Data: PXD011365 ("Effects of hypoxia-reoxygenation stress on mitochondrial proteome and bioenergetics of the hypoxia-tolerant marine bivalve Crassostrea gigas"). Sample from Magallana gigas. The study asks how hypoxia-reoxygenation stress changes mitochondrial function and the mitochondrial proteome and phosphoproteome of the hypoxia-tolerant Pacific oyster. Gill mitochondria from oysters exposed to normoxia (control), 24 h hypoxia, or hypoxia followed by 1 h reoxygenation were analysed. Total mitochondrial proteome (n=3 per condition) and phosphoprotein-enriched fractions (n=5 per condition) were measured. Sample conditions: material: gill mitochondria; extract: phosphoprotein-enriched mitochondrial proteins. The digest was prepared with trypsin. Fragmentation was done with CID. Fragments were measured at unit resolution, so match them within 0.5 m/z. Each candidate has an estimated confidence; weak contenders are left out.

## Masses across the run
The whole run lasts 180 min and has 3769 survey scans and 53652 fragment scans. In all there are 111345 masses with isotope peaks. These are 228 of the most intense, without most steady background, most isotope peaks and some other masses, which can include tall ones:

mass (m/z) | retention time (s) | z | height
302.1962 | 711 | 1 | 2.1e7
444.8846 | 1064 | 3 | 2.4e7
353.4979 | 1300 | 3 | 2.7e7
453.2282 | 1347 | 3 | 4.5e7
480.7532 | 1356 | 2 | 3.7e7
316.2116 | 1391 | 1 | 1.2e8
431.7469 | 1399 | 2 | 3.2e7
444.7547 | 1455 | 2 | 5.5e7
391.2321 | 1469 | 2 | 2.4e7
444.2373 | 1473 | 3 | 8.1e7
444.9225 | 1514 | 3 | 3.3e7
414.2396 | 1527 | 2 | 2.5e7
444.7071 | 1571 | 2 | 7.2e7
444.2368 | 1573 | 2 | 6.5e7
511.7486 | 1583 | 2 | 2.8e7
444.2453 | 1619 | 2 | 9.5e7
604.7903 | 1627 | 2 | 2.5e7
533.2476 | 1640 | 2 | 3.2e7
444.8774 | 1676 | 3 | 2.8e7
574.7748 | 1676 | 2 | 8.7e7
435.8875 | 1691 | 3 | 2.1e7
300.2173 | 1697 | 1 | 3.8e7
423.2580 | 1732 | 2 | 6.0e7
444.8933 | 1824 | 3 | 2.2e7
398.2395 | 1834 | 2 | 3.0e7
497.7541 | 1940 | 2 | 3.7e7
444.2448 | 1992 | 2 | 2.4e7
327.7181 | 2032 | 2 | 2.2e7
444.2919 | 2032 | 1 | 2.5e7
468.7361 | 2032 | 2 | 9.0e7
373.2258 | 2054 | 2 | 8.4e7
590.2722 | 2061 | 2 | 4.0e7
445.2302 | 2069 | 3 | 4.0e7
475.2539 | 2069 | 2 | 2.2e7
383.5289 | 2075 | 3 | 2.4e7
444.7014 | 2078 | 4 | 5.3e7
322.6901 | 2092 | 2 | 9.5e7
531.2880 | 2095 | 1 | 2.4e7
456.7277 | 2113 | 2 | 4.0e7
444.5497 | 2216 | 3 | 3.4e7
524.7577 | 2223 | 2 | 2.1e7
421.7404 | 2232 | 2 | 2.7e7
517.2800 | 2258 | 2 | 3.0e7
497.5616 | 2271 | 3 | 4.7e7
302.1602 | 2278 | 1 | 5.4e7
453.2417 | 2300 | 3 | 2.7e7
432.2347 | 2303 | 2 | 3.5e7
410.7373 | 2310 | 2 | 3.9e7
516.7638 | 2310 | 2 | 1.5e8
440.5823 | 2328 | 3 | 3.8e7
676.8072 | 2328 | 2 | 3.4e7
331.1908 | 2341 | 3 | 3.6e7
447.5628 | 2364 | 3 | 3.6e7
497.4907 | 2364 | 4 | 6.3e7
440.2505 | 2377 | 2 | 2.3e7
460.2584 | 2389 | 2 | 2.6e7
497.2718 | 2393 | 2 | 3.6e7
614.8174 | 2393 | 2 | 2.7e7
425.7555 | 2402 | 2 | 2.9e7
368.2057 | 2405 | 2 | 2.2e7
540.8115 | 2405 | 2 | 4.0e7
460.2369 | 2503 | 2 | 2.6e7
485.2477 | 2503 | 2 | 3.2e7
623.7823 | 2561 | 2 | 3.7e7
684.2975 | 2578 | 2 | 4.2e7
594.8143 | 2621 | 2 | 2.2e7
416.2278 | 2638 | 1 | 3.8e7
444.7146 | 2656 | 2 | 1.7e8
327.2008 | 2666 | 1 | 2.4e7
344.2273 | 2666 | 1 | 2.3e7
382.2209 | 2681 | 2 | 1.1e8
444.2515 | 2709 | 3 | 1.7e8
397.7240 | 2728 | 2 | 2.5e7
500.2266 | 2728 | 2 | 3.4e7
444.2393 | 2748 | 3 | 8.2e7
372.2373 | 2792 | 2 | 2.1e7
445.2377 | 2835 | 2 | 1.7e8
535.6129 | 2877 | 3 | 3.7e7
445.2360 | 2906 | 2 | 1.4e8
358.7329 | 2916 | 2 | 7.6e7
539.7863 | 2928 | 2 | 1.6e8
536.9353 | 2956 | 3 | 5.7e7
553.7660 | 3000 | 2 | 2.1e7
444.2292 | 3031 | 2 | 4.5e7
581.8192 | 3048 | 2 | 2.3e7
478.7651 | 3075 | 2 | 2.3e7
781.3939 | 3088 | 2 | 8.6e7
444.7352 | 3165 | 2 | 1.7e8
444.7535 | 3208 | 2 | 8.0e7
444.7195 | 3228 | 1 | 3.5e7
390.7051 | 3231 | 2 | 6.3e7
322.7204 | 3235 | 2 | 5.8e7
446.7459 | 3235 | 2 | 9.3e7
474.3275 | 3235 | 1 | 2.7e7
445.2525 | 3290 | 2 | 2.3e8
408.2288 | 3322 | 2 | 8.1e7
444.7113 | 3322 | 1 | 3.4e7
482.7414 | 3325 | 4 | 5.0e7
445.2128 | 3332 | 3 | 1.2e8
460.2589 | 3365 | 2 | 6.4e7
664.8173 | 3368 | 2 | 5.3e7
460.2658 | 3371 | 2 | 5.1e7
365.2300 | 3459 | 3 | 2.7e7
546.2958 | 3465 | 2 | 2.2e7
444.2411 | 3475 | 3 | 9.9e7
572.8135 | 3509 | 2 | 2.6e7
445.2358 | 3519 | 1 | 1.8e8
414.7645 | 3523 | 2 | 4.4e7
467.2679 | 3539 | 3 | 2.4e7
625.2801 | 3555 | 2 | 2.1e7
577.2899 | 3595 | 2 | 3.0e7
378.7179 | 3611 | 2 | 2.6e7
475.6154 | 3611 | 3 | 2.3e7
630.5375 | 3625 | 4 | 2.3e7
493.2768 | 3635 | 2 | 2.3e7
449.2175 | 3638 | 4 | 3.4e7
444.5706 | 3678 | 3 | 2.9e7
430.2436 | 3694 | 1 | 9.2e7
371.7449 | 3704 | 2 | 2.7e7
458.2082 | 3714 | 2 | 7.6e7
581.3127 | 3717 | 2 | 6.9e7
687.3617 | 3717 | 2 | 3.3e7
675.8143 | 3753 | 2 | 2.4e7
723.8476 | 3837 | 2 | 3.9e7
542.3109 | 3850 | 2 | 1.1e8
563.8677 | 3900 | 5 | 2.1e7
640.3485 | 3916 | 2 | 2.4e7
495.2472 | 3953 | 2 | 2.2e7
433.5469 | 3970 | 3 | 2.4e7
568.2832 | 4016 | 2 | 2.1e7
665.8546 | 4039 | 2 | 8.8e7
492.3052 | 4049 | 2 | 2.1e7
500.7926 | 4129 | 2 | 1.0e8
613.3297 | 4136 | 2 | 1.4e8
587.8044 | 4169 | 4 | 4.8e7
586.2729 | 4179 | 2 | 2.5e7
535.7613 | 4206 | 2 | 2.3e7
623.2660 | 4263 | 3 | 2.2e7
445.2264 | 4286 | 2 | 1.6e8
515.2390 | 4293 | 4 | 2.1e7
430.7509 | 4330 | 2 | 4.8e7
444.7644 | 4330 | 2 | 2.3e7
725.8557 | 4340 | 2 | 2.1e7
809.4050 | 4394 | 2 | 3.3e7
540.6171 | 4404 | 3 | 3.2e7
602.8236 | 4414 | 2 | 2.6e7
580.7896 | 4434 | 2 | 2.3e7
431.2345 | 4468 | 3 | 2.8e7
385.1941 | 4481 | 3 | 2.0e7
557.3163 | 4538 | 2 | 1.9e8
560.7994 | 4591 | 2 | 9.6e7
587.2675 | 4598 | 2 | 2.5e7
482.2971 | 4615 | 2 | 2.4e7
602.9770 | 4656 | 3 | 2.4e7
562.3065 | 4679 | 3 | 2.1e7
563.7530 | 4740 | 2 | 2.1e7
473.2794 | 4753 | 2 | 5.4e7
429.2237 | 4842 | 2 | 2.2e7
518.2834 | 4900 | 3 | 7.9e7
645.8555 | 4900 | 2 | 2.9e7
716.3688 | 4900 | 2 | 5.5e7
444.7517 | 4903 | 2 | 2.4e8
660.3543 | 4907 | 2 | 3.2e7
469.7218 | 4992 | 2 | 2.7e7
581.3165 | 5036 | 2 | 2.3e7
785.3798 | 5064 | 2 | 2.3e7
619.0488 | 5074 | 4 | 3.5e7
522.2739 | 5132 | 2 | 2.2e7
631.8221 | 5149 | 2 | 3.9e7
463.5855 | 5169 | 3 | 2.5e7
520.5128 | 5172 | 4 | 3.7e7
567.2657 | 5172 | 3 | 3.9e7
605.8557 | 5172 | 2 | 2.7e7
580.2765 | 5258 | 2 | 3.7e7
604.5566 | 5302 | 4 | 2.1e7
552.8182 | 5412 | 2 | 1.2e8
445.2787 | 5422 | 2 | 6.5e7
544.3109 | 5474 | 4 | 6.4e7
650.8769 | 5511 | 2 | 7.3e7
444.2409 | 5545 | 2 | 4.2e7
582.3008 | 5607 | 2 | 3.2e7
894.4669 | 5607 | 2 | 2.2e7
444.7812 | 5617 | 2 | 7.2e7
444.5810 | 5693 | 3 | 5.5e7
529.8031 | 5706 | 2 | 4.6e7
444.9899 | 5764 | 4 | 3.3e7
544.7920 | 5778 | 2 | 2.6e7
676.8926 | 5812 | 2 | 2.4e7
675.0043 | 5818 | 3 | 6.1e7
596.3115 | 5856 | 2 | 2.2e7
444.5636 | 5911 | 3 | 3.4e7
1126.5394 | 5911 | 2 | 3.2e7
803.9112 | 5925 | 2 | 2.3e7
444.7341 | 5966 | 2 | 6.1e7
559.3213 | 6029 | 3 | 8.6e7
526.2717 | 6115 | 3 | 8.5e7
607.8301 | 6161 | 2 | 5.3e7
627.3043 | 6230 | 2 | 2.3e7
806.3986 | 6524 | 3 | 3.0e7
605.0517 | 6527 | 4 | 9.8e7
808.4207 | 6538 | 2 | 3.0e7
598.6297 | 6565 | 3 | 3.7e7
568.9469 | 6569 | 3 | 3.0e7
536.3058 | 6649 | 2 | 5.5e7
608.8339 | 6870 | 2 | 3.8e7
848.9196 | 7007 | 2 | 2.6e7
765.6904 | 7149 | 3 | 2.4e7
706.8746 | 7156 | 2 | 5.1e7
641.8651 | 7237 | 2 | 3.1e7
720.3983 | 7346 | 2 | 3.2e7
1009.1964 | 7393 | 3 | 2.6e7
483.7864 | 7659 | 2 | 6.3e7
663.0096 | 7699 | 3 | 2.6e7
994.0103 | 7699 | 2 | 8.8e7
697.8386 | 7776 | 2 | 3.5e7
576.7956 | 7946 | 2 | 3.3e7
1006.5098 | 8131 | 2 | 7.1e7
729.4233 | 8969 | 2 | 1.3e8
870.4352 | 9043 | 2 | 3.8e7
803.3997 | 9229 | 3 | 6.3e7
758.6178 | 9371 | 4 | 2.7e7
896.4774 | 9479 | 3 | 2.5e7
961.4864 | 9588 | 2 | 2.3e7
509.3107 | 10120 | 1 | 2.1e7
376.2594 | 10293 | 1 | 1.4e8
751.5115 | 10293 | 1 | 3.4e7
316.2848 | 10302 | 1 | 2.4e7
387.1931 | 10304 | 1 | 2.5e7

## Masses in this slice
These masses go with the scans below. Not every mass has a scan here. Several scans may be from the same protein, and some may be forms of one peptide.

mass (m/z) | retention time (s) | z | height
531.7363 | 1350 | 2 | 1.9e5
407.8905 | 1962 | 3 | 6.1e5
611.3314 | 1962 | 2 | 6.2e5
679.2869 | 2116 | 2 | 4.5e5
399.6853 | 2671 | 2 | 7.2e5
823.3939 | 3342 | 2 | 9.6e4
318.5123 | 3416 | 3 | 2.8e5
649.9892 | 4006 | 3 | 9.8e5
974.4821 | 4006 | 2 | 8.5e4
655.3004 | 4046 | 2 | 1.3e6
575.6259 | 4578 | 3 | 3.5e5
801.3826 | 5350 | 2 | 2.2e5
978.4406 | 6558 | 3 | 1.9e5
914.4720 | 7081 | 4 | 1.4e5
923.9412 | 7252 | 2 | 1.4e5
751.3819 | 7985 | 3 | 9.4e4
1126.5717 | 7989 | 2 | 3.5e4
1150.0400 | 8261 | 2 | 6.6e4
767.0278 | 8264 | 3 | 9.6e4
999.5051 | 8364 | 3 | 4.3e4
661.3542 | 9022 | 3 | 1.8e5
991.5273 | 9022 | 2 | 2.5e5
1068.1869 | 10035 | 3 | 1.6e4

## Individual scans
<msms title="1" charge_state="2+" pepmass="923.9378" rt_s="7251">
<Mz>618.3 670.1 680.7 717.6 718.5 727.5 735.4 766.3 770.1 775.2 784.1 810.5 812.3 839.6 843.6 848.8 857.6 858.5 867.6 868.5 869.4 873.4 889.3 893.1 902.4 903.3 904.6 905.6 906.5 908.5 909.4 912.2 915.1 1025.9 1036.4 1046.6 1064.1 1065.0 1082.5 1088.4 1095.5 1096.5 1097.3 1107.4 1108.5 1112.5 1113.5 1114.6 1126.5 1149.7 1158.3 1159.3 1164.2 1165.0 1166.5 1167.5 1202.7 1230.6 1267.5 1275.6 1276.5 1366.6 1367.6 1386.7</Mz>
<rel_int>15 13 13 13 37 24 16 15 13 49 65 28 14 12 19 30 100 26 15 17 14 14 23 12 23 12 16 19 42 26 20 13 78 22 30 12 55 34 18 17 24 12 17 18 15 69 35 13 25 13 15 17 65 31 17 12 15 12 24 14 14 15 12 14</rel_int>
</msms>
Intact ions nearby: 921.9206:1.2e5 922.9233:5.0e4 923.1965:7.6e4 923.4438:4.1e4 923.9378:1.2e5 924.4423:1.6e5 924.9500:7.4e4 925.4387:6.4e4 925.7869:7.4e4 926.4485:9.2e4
Proposed sequence: LNTDQYPLHFHSLFD
Reliability: secure
Protein: NADH dehydrogenase [ubiquinone] 1 alpha subcomplex subunit 8 (CGI_10012428, K1RNS1, Magallana gigas)
Annotated peaks: 857.6: b14 2+ | 915.1: prec-H2O 2+ | 1112.5: y9 | 784.1: b13 2+ | 1113.5: y9 isotope | 810.5: y13 2+ | 902.4: y7 | 1082.5: b9 | 735.4: b6 | 1366.6: b11 | 618.3: y5 | 867.6: y14 2+ | 1386.7: y11-NH3 | 1276.5: y10 isotope | 1275.6: y10 | 1367.6: b11 isotope | 903.3: y7 isotope

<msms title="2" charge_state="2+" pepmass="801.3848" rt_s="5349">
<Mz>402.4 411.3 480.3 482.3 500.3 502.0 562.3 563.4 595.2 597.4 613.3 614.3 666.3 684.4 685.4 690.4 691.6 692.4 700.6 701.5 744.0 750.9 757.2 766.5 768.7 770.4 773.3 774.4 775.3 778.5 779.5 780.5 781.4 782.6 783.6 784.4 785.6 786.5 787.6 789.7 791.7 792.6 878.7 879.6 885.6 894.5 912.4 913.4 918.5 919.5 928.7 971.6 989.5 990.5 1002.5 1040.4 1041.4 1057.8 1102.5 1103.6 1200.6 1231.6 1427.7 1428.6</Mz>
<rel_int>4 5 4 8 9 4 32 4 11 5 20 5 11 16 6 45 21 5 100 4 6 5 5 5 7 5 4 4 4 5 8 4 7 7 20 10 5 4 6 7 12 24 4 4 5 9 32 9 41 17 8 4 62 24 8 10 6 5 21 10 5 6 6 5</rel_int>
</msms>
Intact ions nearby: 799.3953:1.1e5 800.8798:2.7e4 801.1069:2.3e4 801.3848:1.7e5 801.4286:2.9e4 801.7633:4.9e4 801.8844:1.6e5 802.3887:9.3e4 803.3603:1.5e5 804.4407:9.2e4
Proposed sequence: DSPAEIADIQC[Carbamidomethyl]NIR
Reliability: secure
Protein: Peroxisomal trans-2-enoyl-CoA reductase (A0A8W8MZC4, Magallana gigas)
Annotated peaks: 700.6: y12 2+ | 989.5: y8 | 690.4: y5 | 918.5: y7 | 562.3: y4 | 912.4: b9 | 792.6: prec-H2O 2+ | 990.5: y8 isotope | 691.6: y5 isotope | 1102.5: y9 | 613.3: b6 | 919.5: y7 isotope | 684.4: b7 | 595.2: b6-H2O | 666.3: b7-H2O | 1040.4: b10 | 1103.6: y9 isotope | 500.3: b5 | 894.5: b9-H2O | 913.4: b9 isotope | 482.3: b5-H2O | 781.4: b8-H2O | 744.0: y13 2+ | 1231.6: y10 | 1041.4: b10 isotope | 1427.7: b13 | 685.4: b7 isotope | 1200.6: b11 | 614.3: b6 isotope | 1428.6: b13 isotope | 402.4: y3 | 563.4: y4 isotope | 971.6: y8-H2O

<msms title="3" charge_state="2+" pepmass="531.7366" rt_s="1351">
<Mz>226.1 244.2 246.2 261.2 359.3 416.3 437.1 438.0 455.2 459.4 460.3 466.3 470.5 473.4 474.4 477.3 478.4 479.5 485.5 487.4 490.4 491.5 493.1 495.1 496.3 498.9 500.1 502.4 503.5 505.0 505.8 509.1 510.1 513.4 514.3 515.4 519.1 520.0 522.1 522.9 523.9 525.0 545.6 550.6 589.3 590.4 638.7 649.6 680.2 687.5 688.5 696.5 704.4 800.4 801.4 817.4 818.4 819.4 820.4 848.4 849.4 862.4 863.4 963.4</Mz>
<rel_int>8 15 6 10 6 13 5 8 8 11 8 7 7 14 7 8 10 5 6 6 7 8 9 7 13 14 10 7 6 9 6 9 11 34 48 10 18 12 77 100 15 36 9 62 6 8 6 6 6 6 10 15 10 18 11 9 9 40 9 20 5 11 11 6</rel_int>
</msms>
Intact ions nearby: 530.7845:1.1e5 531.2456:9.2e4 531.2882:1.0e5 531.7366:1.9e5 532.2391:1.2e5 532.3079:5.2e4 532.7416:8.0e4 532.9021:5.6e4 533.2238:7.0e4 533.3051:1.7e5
Proposed sequence: NEDDETIAR
Reliability: probable
Protein: Vacuolar protein sorting-associated protein 16 homolog (A0A8W8NH71, Magallana gigas)
Annotated peaks: 522.9: prec-H2O 2+ | 819.4: y7 | 244.2: b2 | 704.4: y6 | 820.4: y7 isotope | 817.4: b7 | 226.1: b2-H2O | 589.3: y5 | 246.2: y2

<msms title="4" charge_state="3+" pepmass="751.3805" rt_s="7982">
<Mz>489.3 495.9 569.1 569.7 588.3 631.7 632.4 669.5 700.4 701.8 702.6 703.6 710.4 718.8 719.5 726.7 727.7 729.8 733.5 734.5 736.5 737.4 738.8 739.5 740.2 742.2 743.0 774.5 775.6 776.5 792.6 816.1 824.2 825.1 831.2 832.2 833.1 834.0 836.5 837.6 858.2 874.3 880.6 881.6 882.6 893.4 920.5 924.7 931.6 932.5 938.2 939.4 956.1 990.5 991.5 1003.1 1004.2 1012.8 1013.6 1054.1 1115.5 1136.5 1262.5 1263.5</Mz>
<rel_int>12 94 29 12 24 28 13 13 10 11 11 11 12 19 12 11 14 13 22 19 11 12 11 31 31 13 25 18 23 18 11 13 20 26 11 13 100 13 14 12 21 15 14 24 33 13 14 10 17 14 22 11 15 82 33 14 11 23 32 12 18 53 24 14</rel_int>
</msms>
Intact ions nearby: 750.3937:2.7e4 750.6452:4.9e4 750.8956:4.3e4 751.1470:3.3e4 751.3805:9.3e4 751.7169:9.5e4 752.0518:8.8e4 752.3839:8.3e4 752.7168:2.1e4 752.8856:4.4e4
Proposed sequence: IDFLVNNGGGQFPGPASSFSLK
Reliability: secure
Protein: Peroxisomal trans-2-enoyl-CoA reductase (A0A8W8MZC4, Magallana gigas)
Annotated peaks: 833.1: y17 2+ | 495.9: y10 2+ | 990.5: y10 | 882.6: y18 2+ | 991.5: y10 isotope | 739.5: y7 | 631.7: b12 2+ | 1262.5: b12 | 588.3: b5 | 1012.8: y20 2+ | 718.8: y15 2+ | 1115.5: b11 | 836.5: y8 or b17 2+ | 1263.5: b12 isotope | 893.4: y9 | 489.3: b4

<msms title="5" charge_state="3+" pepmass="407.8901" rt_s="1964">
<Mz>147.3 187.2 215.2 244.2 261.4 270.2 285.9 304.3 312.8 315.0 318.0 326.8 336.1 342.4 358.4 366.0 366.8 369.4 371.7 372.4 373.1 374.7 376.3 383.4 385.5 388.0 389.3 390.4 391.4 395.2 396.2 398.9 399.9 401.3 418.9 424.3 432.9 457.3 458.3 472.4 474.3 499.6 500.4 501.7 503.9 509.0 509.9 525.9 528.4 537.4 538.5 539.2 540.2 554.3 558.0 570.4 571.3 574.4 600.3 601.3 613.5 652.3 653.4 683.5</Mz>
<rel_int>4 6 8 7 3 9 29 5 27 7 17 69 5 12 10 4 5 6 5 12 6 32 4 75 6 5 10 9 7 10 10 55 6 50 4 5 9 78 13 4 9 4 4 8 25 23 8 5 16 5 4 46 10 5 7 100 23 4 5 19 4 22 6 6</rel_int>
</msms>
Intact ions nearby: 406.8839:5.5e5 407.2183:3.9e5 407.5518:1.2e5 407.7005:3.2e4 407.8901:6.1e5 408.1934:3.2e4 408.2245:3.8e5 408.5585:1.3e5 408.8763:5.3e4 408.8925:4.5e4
Proposed sequence: THDNALLVNPK
Reliability: secure
Protein: AN1-type zinc finger protein 6 (A0A8W8P276, Magallana gigas)
Annotated peaks: 570.4: y5 | 457.3: y4 | 383.4: b7 2+ | 326.8: b6 2+ | 539.2: b5 | 285.9: y5 2+ | 571.3: y5 isotope | 652.3: b6 | 458.3: y4 isotope | 342.4: y6 2+ | 540.2: b5 isotope | 358.4: y3 | 270.2: b5 2+ | 432.9: b8 2+ | 244.2: y2 | 683.5: y6 | 653.4: b6 isotope | 336.1: b3-H2O | 147.3: y1

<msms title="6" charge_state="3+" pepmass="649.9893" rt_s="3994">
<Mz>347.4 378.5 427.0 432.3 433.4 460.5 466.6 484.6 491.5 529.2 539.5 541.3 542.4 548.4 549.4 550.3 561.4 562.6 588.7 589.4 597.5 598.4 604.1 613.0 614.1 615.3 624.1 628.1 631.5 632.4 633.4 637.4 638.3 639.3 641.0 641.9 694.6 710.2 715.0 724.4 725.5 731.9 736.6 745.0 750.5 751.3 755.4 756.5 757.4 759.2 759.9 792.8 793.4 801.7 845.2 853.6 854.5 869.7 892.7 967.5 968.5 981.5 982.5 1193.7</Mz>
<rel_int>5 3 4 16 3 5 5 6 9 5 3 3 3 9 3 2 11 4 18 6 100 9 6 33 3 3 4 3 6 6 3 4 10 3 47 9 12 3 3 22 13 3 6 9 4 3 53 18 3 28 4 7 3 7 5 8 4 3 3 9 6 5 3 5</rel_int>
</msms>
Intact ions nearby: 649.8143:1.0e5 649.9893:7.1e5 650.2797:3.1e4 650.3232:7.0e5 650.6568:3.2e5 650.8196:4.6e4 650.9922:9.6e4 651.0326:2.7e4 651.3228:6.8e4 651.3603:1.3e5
Proposed sequence: KSTDPPEPENEYTISIK
Reliability: secure
Protein: Sorting nexin-2 (A0A8W8HP71, Magallana gigas)
Annotated peaks: 597.5: y10 2+ | 755.4: b7 | 613.0: b11 2+ | 759.2: y13 2+ | 724.4: y6 | 756.5: b7 isotope | 432.3: b4 | 725.5: y6 isotope | 694.6: b12 2+ | 561.4: y5 | 548.4: b10 2+ | 967.5: y8 | 491.5: b9 2+ | 745.0: b13 2+ | 853.6: y7 | 968.5: y8 isotope | 460.5: y4 | 981.5: b9 | 529.2: b5 | 347.4: y3 | 1193.7: y10 | 854.5: y7 isotope | 562.6: y5 isotope | 433.4: b4 isotope | 982.5: b9 isotope

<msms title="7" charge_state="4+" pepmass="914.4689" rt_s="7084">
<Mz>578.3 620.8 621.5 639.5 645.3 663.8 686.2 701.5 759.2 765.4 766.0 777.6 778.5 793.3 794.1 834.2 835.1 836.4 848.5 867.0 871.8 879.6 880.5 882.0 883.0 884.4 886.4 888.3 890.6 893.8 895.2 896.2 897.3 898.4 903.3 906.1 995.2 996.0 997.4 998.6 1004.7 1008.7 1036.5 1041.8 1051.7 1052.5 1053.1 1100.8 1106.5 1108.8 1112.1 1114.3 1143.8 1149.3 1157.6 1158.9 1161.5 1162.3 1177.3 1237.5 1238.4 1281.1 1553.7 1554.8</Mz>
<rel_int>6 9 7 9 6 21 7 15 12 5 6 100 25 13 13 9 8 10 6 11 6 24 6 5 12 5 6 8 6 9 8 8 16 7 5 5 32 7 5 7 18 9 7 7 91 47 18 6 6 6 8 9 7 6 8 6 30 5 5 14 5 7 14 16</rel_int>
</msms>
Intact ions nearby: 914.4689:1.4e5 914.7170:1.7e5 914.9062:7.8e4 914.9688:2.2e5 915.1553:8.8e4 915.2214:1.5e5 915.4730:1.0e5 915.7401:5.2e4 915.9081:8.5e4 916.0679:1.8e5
Proposed sequence: TAHSVVRPASEAAPAASGAGAELPPGFDPQGILEDIR
Reliability: probable
Protein: Coronin (A0A8W8K6E2, Magallana gigas)
Annotated peaks: 777.6: y14 2+ | 1051.7: b23 2+ | 995.2: b22 2+ | 663.8: b22 3+ | 1554.8: y14 isotope | 701.5: b23 3+ | 1553.7: y14 | 759.2: b16 2+ | 639.5: b13 2+ | 834.2: y15 2+ or b27 3+ | 620.8: b21 3+ | 895.2: b20 2+ | 848.5: b8 | 645.3: y5 | 1177.3: b26 2+

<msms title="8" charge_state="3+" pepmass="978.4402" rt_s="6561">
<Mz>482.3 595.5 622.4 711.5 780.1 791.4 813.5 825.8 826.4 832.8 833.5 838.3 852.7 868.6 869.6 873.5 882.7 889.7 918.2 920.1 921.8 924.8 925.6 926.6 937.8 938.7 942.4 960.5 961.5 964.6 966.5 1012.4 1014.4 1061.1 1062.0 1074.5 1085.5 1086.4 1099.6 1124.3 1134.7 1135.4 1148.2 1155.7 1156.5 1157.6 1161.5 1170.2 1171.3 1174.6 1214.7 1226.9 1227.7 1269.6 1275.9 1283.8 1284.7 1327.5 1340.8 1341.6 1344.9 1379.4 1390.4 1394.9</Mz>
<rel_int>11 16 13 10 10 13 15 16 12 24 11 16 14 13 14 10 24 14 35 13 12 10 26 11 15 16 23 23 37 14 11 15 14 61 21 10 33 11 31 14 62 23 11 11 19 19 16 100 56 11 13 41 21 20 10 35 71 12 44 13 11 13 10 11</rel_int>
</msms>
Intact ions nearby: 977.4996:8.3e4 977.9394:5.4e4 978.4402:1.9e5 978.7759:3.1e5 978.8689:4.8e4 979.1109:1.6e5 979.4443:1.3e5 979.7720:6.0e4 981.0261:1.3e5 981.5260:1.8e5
Proposed sequence: GPVLDIAFC[Carbamidomethyl]PHNDDVIASC[Carbamidomethyl]SE[Methyl]DC[Carbamidomethyl]TVK
Reliability: outside chance
Lower-ranked matches: GPVLDIAFC[Carbamidomethyl]PHND[Methyl]DVIASC[Carbamidomethyl]SEDC[Carbamidomethyl]TVK (outside chance); GPVLDIAFC[Carbamidomethyl]PHNDD[Methyl]VIASC[Carbamidomethyl]SEDC[Carbamidomethyl]TVK (outside chance)
The fragments leave the site open.
Protein: Coronin (A0A8W8K6E2, Magallana gigas)
Annotated peaks (top candidate): 1170.2: y20 2+ | 1134.7: y19 2+ | 1061.1: y18 2+ | 1340.8: y23 2+ | 1226.9: y21 2+ | 961.5: b18 2+ | 918.2: b17 2+ | 1283.8: y11 | 1085.5: b20 2+ | 1099.6: y9 | 882.7: b16 2+ | 1156.5: b21 2+ | 595.5: b6 | 813.5: b8 | 1012.4: y8 | 622.4: y5 | 482.3: b5 | 1344.9: b24 2+ | 1390.4: y24 2+

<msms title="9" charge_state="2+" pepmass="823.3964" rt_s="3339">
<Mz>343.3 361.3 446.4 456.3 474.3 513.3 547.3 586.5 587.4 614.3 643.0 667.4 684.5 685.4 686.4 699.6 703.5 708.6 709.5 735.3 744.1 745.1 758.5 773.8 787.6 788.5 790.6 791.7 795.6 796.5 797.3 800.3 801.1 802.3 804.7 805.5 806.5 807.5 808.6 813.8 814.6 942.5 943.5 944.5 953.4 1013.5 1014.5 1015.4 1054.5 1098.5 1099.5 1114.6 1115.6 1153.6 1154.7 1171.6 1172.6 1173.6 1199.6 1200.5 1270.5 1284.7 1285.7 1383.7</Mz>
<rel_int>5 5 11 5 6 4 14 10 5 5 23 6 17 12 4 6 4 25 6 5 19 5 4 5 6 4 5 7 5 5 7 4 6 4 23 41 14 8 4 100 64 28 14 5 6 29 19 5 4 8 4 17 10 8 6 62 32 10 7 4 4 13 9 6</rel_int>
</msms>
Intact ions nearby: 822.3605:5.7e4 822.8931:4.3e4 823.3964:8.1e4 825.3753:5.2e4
Proposed sequence: SAAMLGTAEEHTALSR isolated at M+1
Reliability: probable
Protein: Sorting nexin-2 (A0A8W8HP71, Magallana gigas)
Annotated peaks: 813.8: prec-H2O 2+ | 1171.6: y11 | 1172.6: y11 isotope | 1013.5: y9 | 942.5: y8 | 708.6: y13 2+ | 643.0: y12 2+ | 744.1: y14 2+ | 1014.5: y9 isotope | 1114.6: y10 | 684.5: y6 | 547.3: y5 | 1284.7: y12 | 446.4: y4 | 1115.6: y10 isotope | 586.5: y11 2+ | 1285.7: y12 isotope | 1153.6: y11-H2O | 1098.5: b11 | 1199.6: b12 | 667.4: y6-NH3 | 474.3: b5 | 1154.7: y11-H2O isotope | 1383.7: b14 | 343.3: b4-H2O | 361.3: b4 | 614.3: b7-H2O | 456.3: b5-H2O | 703.5: b8 | 1099.5: b11 isotope | 513.3: b6-H2O | 1200.5: b12 isotope | 1270.5: b13

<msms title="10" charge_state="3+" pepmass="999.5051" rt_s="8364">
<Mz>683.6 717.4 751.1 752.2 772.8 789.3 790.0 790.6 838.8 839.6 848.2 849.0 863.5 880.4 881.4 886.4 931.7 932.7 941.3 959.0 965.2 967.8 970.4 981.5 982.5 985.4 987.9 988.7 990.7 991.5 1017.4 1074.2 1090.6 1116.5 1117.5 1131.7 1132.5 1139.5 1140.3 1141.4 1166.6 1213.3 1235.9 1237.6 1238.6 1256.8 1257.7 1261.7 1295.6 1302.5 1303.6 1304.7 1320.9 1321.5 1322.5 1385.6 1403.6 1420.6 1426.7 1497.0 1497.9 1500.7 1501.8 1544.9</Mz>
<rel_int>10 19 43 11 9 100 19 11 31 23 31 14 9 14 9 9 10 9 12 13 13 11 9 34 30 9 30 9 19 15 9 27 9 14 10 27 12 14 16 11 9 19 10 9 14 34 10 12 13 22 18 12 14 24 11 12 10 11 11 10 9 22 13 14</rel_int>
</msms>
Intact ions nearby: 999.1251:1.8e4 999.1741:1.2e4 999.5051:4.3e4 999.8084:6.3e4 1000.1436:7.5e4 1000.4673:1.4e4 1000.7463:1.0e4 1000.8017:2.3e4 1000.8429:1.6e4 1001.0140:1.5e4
Proposed sequence: GANLESFMDGN[Deamidated]ALVPNPILKPIEEGNQK
Reliability: favoured
Protein: Sodium/hydrogen exchanger (A0A8W8IUP2, Magallana gigas), if the peptide is right
Annotated peaks: 789.3: y14 2+ | 1256.8: y23 2+ | 838.8: y15 2+ | 987.9: y18 2+ | 1074.2: y20 2+ | 1321.5: b13 | 1213.3: y22 2+ | 1139.5: y21 2+ | 965.2: b9 | 1420.6: b14 | 1322.5: b13 isotope | 683.6: y12 2+ | 1090.6: b21 2+

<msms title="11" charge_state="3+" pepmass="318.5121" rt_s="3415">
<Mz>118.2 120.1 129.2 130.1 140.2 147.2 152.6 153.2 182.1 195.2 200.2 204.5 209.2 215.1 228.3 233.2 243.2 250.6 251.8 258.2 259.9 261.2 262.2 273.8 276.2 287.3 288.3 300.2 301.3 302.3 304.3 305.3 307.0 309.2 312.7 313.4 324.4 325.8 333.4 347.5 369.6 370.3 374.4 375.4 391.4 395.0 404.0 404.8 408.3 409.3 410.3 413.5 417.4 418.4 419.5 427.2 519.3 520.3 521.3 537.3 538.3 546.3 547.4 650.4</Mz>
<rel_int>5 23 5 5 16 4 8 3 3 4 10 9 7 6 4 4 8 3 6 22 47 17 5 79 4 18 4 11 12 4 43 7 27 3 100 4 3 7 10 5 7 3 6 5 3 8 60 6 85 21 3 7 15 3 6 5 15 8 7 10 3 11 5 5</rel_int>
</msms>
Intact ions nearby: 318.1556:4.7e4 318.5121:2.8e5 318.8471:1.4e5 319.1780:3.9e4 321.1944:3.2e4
Proposed sequence: FRIEFNK
Reliability: secure
Protein: NADH dehydrogenase [ubiquinone] 1 beta subcomplex subunit 4 (A0A8W8J6W2, Magallana gigas)
Annotated peaks: 312.7: prec-H2O 3+ | 408.3: y3 | 273.8: b4 2+ | 404.0: y6 2+ | 304.3: b2 | 120.1: imm F | 409.3: y3 isotope | 287.3: b2-NH3 | 261.2: y2 | 519.3: y4-H2O | 417.4: b3 | 546.3: b4 | 537.3: y4 | 243.2: y2-H2O | 325.8: y5 2+ | 650.4: y5 | 130.1: y1-NH3 | 547.4: b4 isotope | 129.2: y1-H2O | 276.2: a2 | 147.2: y1 | 418.4: b3 isotope | 538.3: y4 isotope

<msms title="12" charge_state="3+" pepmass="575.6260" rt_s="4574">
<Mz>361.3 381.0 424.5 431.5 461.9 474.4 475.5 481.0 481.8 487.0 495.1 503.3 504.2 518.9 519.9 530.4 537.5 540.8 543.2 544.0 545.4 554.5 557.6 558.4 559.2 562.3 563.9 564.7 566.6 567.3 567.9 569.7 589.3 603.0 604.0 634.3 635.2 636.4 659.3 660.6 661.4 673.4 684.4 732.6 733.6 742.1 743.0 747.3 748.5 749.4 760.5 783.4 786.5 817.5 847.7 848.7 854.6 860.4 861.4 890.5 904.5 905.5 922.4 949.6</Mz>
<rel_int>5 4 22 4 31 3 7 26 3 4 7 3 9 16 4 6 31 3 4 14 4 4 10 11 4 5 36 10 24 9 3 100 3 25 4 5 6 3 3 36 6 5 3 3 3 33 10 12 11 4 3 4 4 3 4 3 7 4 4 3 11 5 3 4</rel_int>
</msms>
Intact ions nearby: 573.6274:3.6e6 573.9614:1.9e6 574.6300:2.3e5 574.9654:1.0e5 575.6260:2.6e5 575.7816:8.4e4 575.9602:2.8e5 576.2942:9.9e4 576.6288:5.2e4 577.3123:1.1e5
Proposed sequence: QNYDMLLSTEVQKR
Reliability: secure
Protein: AN1-type zinc finger protein 6 (A0A8W8P276, Magallana gigas)
Annotated peaks: 569.7: prec-H2O 3+ | 660.6: y11 2+ | 742.1: y12 2+ | 537.5: y9 2+ | 481.0: y8 2+ | 603.0: y10 2+ | 424.5: y7 2+ | 747.3: b6-H2O | 504.2: b4-NH3 | 530.4: y4 | 634.3: b5-H2O | 659.3: y5 | 760.5: y6

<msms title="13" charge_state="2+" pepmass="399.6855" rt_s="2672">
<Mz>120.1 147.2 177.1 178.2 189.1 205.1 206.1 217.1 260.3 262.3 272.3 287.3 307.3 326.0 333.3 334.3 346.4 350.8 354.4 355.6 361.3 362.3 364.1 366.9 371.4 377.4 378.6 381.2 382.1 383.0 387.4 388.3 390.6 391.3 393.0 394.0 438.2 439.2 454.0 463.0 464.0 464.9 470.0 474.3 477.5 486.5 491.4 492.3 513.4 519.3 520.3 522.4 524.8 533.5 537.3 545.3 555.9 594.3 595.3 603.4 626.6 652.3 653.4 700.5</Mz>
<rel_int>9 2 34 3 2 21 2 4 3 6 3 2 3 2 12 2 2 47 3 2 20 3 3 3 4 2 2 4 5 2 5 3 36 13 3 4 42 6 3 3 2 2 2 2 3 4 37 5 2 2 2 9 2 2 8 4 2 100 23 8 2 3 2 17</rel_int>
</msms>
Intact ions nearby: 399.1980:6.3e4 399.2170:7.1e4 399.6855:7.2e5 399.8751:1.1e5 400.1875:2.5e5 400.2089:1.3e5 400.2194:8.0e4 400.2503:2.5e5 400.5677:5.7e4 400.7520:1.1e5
Proposed sequence: GFGVMC[Carbamidomethyl]K
Reliability: secure
Protein: Coronin (A0A8W8K6E2, Magallana gigas)
Annotated peaks: 594.3: y5 | 438.2: y3 | 390.6: prec-H2O 2+ | 177.1: a2 | 595.3: y5 isotope | 205.1: b2 | 361.3: b4 | 333.3: a4 | 120.1: imm F | 537.3: y4 | 439.2: y3 isotope | 262.3: b3 | 652.3: b6 | 362.3: b4 isotope | 307.3: y2 | 147.2: y1 | 474.3: b5-H2O

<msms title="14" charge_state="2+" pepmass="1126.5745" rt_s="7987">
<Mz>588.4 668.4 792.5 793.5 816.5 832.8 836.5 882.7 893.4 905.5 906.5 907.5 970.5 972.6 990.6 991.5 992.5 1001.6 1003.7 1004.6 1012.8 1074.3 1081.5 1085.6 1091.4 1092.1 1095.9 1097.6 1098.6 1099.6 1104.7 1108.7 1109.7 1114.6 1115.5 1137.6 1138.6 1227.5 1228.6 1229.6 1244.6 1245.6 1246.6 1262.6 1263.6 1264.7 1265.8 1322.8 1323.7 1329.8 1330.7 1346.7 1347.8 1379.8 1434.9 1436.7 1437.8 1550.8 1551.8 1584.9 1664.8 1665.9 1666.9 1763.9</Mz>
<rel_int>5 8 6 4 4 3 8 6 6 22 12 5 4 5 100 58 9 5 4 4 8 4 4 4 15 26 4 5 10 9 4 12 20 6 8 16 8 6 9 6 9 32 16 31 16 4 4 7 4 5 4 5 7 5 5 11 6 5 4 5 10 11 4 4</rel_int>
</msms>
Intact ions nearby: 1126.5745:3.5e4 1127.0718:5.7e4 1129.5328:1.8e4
The same neutral mass as scan 4, at another charge and at about the same time. Shared peaks include that scan's b5, b11, b12, y9, y10, y18 2+ and y20 2+.
Proposed sequence: IDFLVNNGGGQFPGPASSFSLK
Reliability: secure
Protein: Peroxisomal trans-2-enoyl-CoA reductase (A0A8W8MZC4, Magallana gigas)
Annotated peaks: 990.6: y10 | 991.5: y10 isotope | 1245.6: b12-NH3 | 1262.6: b12 | 1263.6: b12 isotope | 1246.6: b12-NH3 isotope | 1137.6: y11 | 1665.9: y17 isotope | 1436.7: y15 | 1664.8: y17 | 1098.6: b11-NH3 | 1244.6: b12-H2O | 1099.6: b11-NH3 isotope | 1115.5: b11 | 668.4: y6 | 1138.6: y11 isotope | 836.5: y8 | 1012.8: y20 2+ | 1322.8: y13 | 1437.8: y15 isotope | 893.4: y9 | 882.7: y18 2+ | 588.4: b5 | 1550.8: y16 | 1097.6: b11-H2O | 1584.9: b16 | 1379.8: y14 | 972.6: y10-H2O | 1323.7: y13 isotope | 1551.8: y16 isotope | 1265.8: y12 | 816.5: b7 | 1763.9: y18 | 970.5: b10-NH3

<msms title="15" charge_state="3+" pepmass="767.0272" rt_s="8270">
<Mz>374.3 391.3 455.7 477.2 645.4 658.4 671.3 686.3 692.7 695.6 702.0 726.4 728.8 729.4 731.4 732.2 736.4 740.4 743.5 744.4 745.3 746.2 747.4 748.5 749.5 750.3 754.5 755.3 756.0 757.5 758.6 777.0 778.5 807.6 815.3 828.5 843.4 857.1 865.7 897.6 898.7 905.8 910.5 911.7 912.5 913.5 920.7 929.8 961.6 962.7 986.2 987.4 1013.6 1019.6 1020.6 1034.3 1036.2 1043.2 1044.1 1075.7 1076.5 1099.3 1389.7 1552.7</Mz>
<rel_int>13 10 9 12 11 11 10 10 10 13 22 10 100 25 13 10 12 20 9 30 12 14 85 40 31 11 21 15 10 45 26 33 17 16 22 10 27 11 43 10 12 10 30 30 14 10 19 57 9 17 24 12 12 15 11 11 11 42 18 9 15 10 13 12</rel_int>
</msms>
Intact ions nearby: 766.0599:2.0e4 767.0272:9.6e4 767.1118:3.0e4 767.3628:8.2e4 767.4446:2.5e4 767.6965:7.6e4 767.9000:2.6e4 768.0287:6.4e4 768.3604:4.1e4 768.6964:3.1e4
Proposed sequence: FIDTPGLVDGDMQYPFDVNR
Reliability: probable
Protein: Sarcalumenin (CGI_10008403, K1RH18, Magallana gigas)
Annotated peaks: 728.8: y12 2+ | 747.4: y6 | 748.5: y6 isotope | 777.0: b14 2+ | 910.5: y7 | 911.7: y16 2+ | 744.4: b7 | 843.4: b8 | 778.5: y13 2+ | 962.7: y17 2+ | 1076.5: y19 2+ | 374.3: y6 2+ | 1389.7: b13 | 695.6: b13 2+ | 1552.7: b14 | 745.3: b7 isotope | 477.2: b4 | 671.3: y11 2+ | 726.4: b7-H2O | 455.7: y7 2+

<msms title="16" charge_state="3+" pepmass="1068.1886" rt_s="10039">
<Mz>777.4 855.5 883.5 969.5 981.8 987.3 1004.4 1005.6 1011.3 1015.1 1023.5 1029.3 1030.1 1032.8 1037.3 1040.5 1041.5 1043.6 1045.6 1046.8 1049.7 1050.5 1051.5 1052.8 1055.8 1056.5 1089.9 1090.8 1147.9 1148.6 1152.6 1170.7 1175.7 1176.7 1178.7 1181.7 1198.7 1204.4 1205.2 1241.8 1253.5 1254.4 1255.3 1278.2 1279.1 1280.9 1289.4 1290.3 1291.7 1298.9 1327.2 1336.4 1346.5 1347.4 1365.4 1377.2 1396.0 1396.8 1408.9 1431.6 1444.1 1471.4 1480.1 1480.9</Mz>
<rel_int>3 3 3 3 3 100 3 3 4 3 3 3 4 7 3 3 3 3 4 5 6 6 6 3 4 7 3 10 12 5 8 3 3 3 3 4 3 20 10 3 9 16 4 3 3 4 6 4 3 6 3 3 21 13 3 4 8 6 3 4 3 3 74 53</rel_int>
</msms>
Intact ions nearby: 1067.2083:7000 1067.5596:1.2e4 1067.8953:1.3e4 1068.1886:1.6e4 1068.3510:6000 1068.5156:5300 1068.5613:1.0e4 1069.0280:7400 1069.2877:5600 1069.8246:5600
Proposed sequence: unidentified

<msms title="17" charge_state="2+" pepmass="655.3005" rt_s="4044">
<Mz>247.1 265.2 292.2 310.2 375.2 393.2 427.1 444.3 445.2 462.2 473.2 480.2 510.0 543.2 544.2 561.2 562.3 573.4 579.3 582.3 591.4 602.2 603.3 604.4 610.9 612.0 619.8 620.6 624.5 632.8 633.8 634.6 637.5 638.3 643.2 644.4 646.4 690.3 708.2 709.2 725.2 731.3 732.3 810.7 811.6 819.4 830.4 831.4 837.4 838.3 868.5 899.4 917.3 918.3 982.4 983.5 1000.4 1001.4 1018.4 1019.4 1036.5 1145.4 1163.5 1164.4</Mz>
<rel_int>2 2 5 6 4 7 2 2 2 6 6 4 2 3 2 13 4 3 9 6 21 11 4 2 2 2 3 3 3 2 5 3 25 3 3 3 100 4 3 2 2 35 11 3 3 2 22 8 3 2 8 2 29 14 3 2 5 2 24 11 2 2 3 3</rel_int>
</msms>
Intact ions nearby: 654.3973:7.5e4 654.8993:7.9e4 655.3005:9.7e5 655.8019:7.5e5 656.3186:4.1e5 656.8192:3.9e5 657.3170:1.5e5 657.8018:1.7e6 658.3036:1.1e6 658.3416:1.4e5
Proposed sequence: AGYTSVEEYYK
Reliability: secure
Protein: AN1-type zinc finger protein 6 (A0A8W8P276, Magallana gigas)
Annotated peaks: 646.4: prec-H2O 2+ | 731.3: y5 | 917.3: y7 | 1018.4: y8 | 830.4: y6 | 591.4: y9 2+ | 918.3: y7 isotope | 561.2: b6-H2O | 602.2: y4 | 1019.4: y8 isotope | 732.3: y5 isotope | 579.3: b6 | 831.4: y6 isotope | 393.2: b4 | 462.2: b5-H2O | 473.2: y3 | 310.2: y2 | 375.2: b4-H2O | 480.2: b5 | 603.3: y4 isotope | 690.3: b7-H2O | 562.3: b6-H2O isotope | 837.4: b8 | 1164.4: y9-NH3 | 708.2: b7 | 619.8: y10 2+ | 982.4: b9-H2O | 1145.4: b10-H2O | 819.4: b8-H2O | 899.4: y7-H2O | 838.3: b8 isotope | 709.2: b7 isotope | 983.5: b9-H2O isotope

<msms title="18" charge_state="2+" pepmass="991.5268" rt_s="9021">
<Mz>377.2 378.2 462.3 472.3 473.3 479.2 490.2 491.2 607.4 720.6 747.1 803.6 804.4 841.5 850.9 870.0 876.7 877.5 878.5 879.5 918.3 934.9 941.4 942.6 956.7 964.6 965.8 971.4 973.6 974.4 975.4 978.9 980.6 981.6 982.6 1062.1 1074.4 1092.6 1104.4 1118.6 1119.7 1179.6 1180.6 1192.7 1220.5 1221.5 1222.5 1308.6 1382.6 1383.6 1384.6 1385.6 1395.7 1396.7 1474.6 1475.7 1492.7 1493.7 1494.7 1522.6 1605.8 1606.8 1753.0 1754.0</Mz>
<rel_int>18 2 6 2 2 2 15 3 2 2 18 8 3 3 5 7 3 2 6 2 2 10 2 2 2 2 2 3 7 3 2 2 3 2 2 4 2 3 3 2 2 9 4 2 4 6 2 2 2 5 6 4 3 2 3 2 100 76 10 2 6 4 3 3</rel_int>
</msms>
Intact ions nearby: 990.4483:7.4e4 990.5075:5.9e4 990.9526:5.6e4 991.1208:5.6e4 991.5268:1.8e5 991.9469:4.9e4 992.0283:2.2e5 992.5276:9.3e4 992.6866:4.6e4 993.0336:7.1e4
Proposed sequence: TQFIPSESVDGTLFSLLK
Reliability: secure
Protein: Laccase-2 (CGI_10014276, K1Q1L0, Magallana gigas)
Annotated peaks: 1492.7: y14 | 1493.7: y14 isotope | 377.2: b3 | 747.1: y14 2+ | 490.2: b4 | 1179.6: y11 | 878.5: y8 | 1605.8: y15 | 462.3: a4 | 1180.6: y11 isotope | 1606.8: y15 isotope | 1753.0: y16 | 1474.6: y14-H2O | 1754.0: y16 isotope | 1104.4: b10 | 1092.6: y10 | 1395.7: y13 | 971.4: b9-H2O | 491.2: b4 isotope | 720.6: y6 | 1522.6: b14 | 879.5: y8 isotope | 607.4: y5 | 378.2: b3 isotope | 1396.7: y13 isotope

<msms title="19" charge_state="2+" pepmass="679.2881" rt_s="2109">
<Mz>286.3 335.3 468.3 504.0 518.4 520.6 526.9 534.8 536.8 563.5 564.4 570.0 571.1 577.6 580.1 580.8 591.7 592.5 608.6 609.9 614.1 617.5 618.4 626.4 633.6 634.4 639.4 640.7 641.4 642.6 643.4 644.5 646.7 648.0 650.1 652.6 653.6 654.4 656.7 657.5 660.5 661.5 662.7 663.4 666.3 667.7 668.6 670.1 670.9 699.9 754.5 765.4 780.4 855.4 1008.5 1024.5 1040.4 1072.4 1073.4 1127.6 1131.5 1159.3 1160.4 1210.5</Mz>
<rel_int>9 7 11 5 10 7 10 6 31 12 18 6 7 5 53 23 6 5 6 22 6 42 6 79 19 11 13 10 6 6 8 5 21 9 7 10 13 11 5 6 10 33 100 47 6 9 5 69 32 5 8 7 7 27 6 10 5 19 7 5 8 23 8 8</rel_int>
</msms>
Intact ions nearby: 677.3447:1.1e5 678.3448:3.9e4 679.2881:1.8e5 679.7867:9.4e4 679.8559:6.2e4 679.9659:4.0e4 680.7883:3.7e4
Proposed sequence: no peptide assigned

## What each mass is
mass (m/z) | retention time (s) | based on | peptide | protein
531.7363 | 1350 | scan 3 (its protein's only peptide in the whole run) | NEDDETIAR | Vacuolar protein sorting-associated protein 16 homolog (A0A8W8NH71) (rests on one peptide)
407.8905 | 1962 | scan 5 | THDNALLVNPK | AN1-type zinc finger protein 6 (A0A8W8P276)
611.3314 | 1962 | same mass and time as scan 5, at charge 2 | THDNALLVNPK | AN1-type zinc finger protein 6 (A0A8W8P276)
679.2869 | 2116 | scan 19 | not assigned | -
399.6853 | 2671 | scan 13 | GFGVMC[Carbamidomethyl]K | Coronin (A0A8W8K6E2)
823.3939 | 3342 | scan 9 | SAAMLGTAEEHTALSR isolated at M+1 | Sorting nexin-2 (A0A8W8HP71)
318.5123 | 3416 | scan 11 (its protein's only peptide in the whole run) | FRIEFNK | NADH dehydrogenase [ubiquinone] 1 beta subcomplex subunit 4 (A0A8W8J6W2) (rests on one peptide)
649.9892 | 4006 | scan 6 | KSTDPPEPENEYTISIK | Sorting nexin-2 (A0A8W8HP71)
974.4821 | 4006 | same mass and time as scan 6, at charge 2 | KSTDPPEPENEYTISIK | Sorting nexin-2 (A0A8W8HP71)
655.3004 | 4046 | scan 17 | AGYTSVEEYYK | AN1-type zinc finger protein 6 (A0A8W8P276)
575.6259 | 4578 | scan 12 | QNYDMLLSTEVQKR | AN1-type zinc finger protein 6 (A0A8W8P276)
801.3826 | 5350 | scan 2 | DSPAEIADIQC[Carbamidomethyl]NIR | Peroxisomal trans-2-enoyl-CoA reductase (A0A8W8MZC4)
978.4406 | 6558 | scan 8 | GPVLDIAFC[Carbamidomethyl]PHNDDVIASC[Carbamidomethyl]SE[Methyl]DC[Carbamidomethyl]TVK (site uncertain) | Coronin (A0A8W8K6E2)
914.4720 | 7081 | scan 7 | TAHSVVRPASEAAPAASGAGAELPPGFDPQGILEDIR | Coronin (A0A8W8K6E2)
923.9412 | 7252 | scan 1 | LNTDQYPLHFHSLFD | NADH dehydrogenase [ubiquinone] 1 alpha subcomplex subunit 8 (K1RNS1)
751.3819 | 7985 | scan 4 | IDFLVNNGGGQFPGPASSFSLK | Peroxisomal trans-2-enoyl-CoA reductase (A0A8W8MZC4)
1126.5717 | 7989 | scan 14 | IDFLVNNGGGQFPGPASSFSLK | Peroxisomal trans-2-enoyl-CoA reductase (A0A8W8MZC4)
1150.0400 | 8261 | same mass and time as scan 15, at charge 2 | FIDTPGLVDGDMQYPFDVNR | Sarcalumenin (K1RH18)
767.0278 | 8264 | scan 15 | FIDTPGLVDGDMQYPFDVNR | Sarcalumenin (K1RH18)
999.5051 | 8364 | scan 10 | GANLESFMDGN[Deamidated]ALVPNPILKPIEEGNQK (uncertain) | Sodium/hydrogen exchanger (A0A8W8IUP2), if the peptide is right
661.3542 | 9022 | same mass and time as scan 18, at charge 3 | TQFIPSESVDGTLFSLLK | Laccase-2 (K1Q1L0)
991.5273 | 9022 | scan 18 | TQFIPSESVDGTLFSLLK | Laccase-2 (K1Q1L0)
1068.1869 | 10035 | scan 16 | not assigned | -

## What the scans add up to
- Scans 2, 4 and 14: 2 peptides of Peroxisomal trans-2-enoyl-CoA reductase (A0A8W8MZC4, Magallana gigas). These scans cover residues 70-83 and 102-123 of its 298 residues.
- Scans 5, 12 and 17: 3 peptides of AN1-type zinc finger protein 6 (A0A8W8P276, Magallana gigas). These scans cover residues 63-76, 102-112 and 152-162 of its 451 residues.
- Scans 6 and 9: 2 peptides of Sorting nexin-2 (A0A8W8HP71, Magallana gigas). These scans cover residues 121-137 and 340-355 of its 512 residues.
- Scans 7, 8 and 13: 3 peptides of Coronin (A0A8W8K6E2, Magallana gigas). These scans cover residues 84-109, 317-323 and 436-472 of its 509 residues.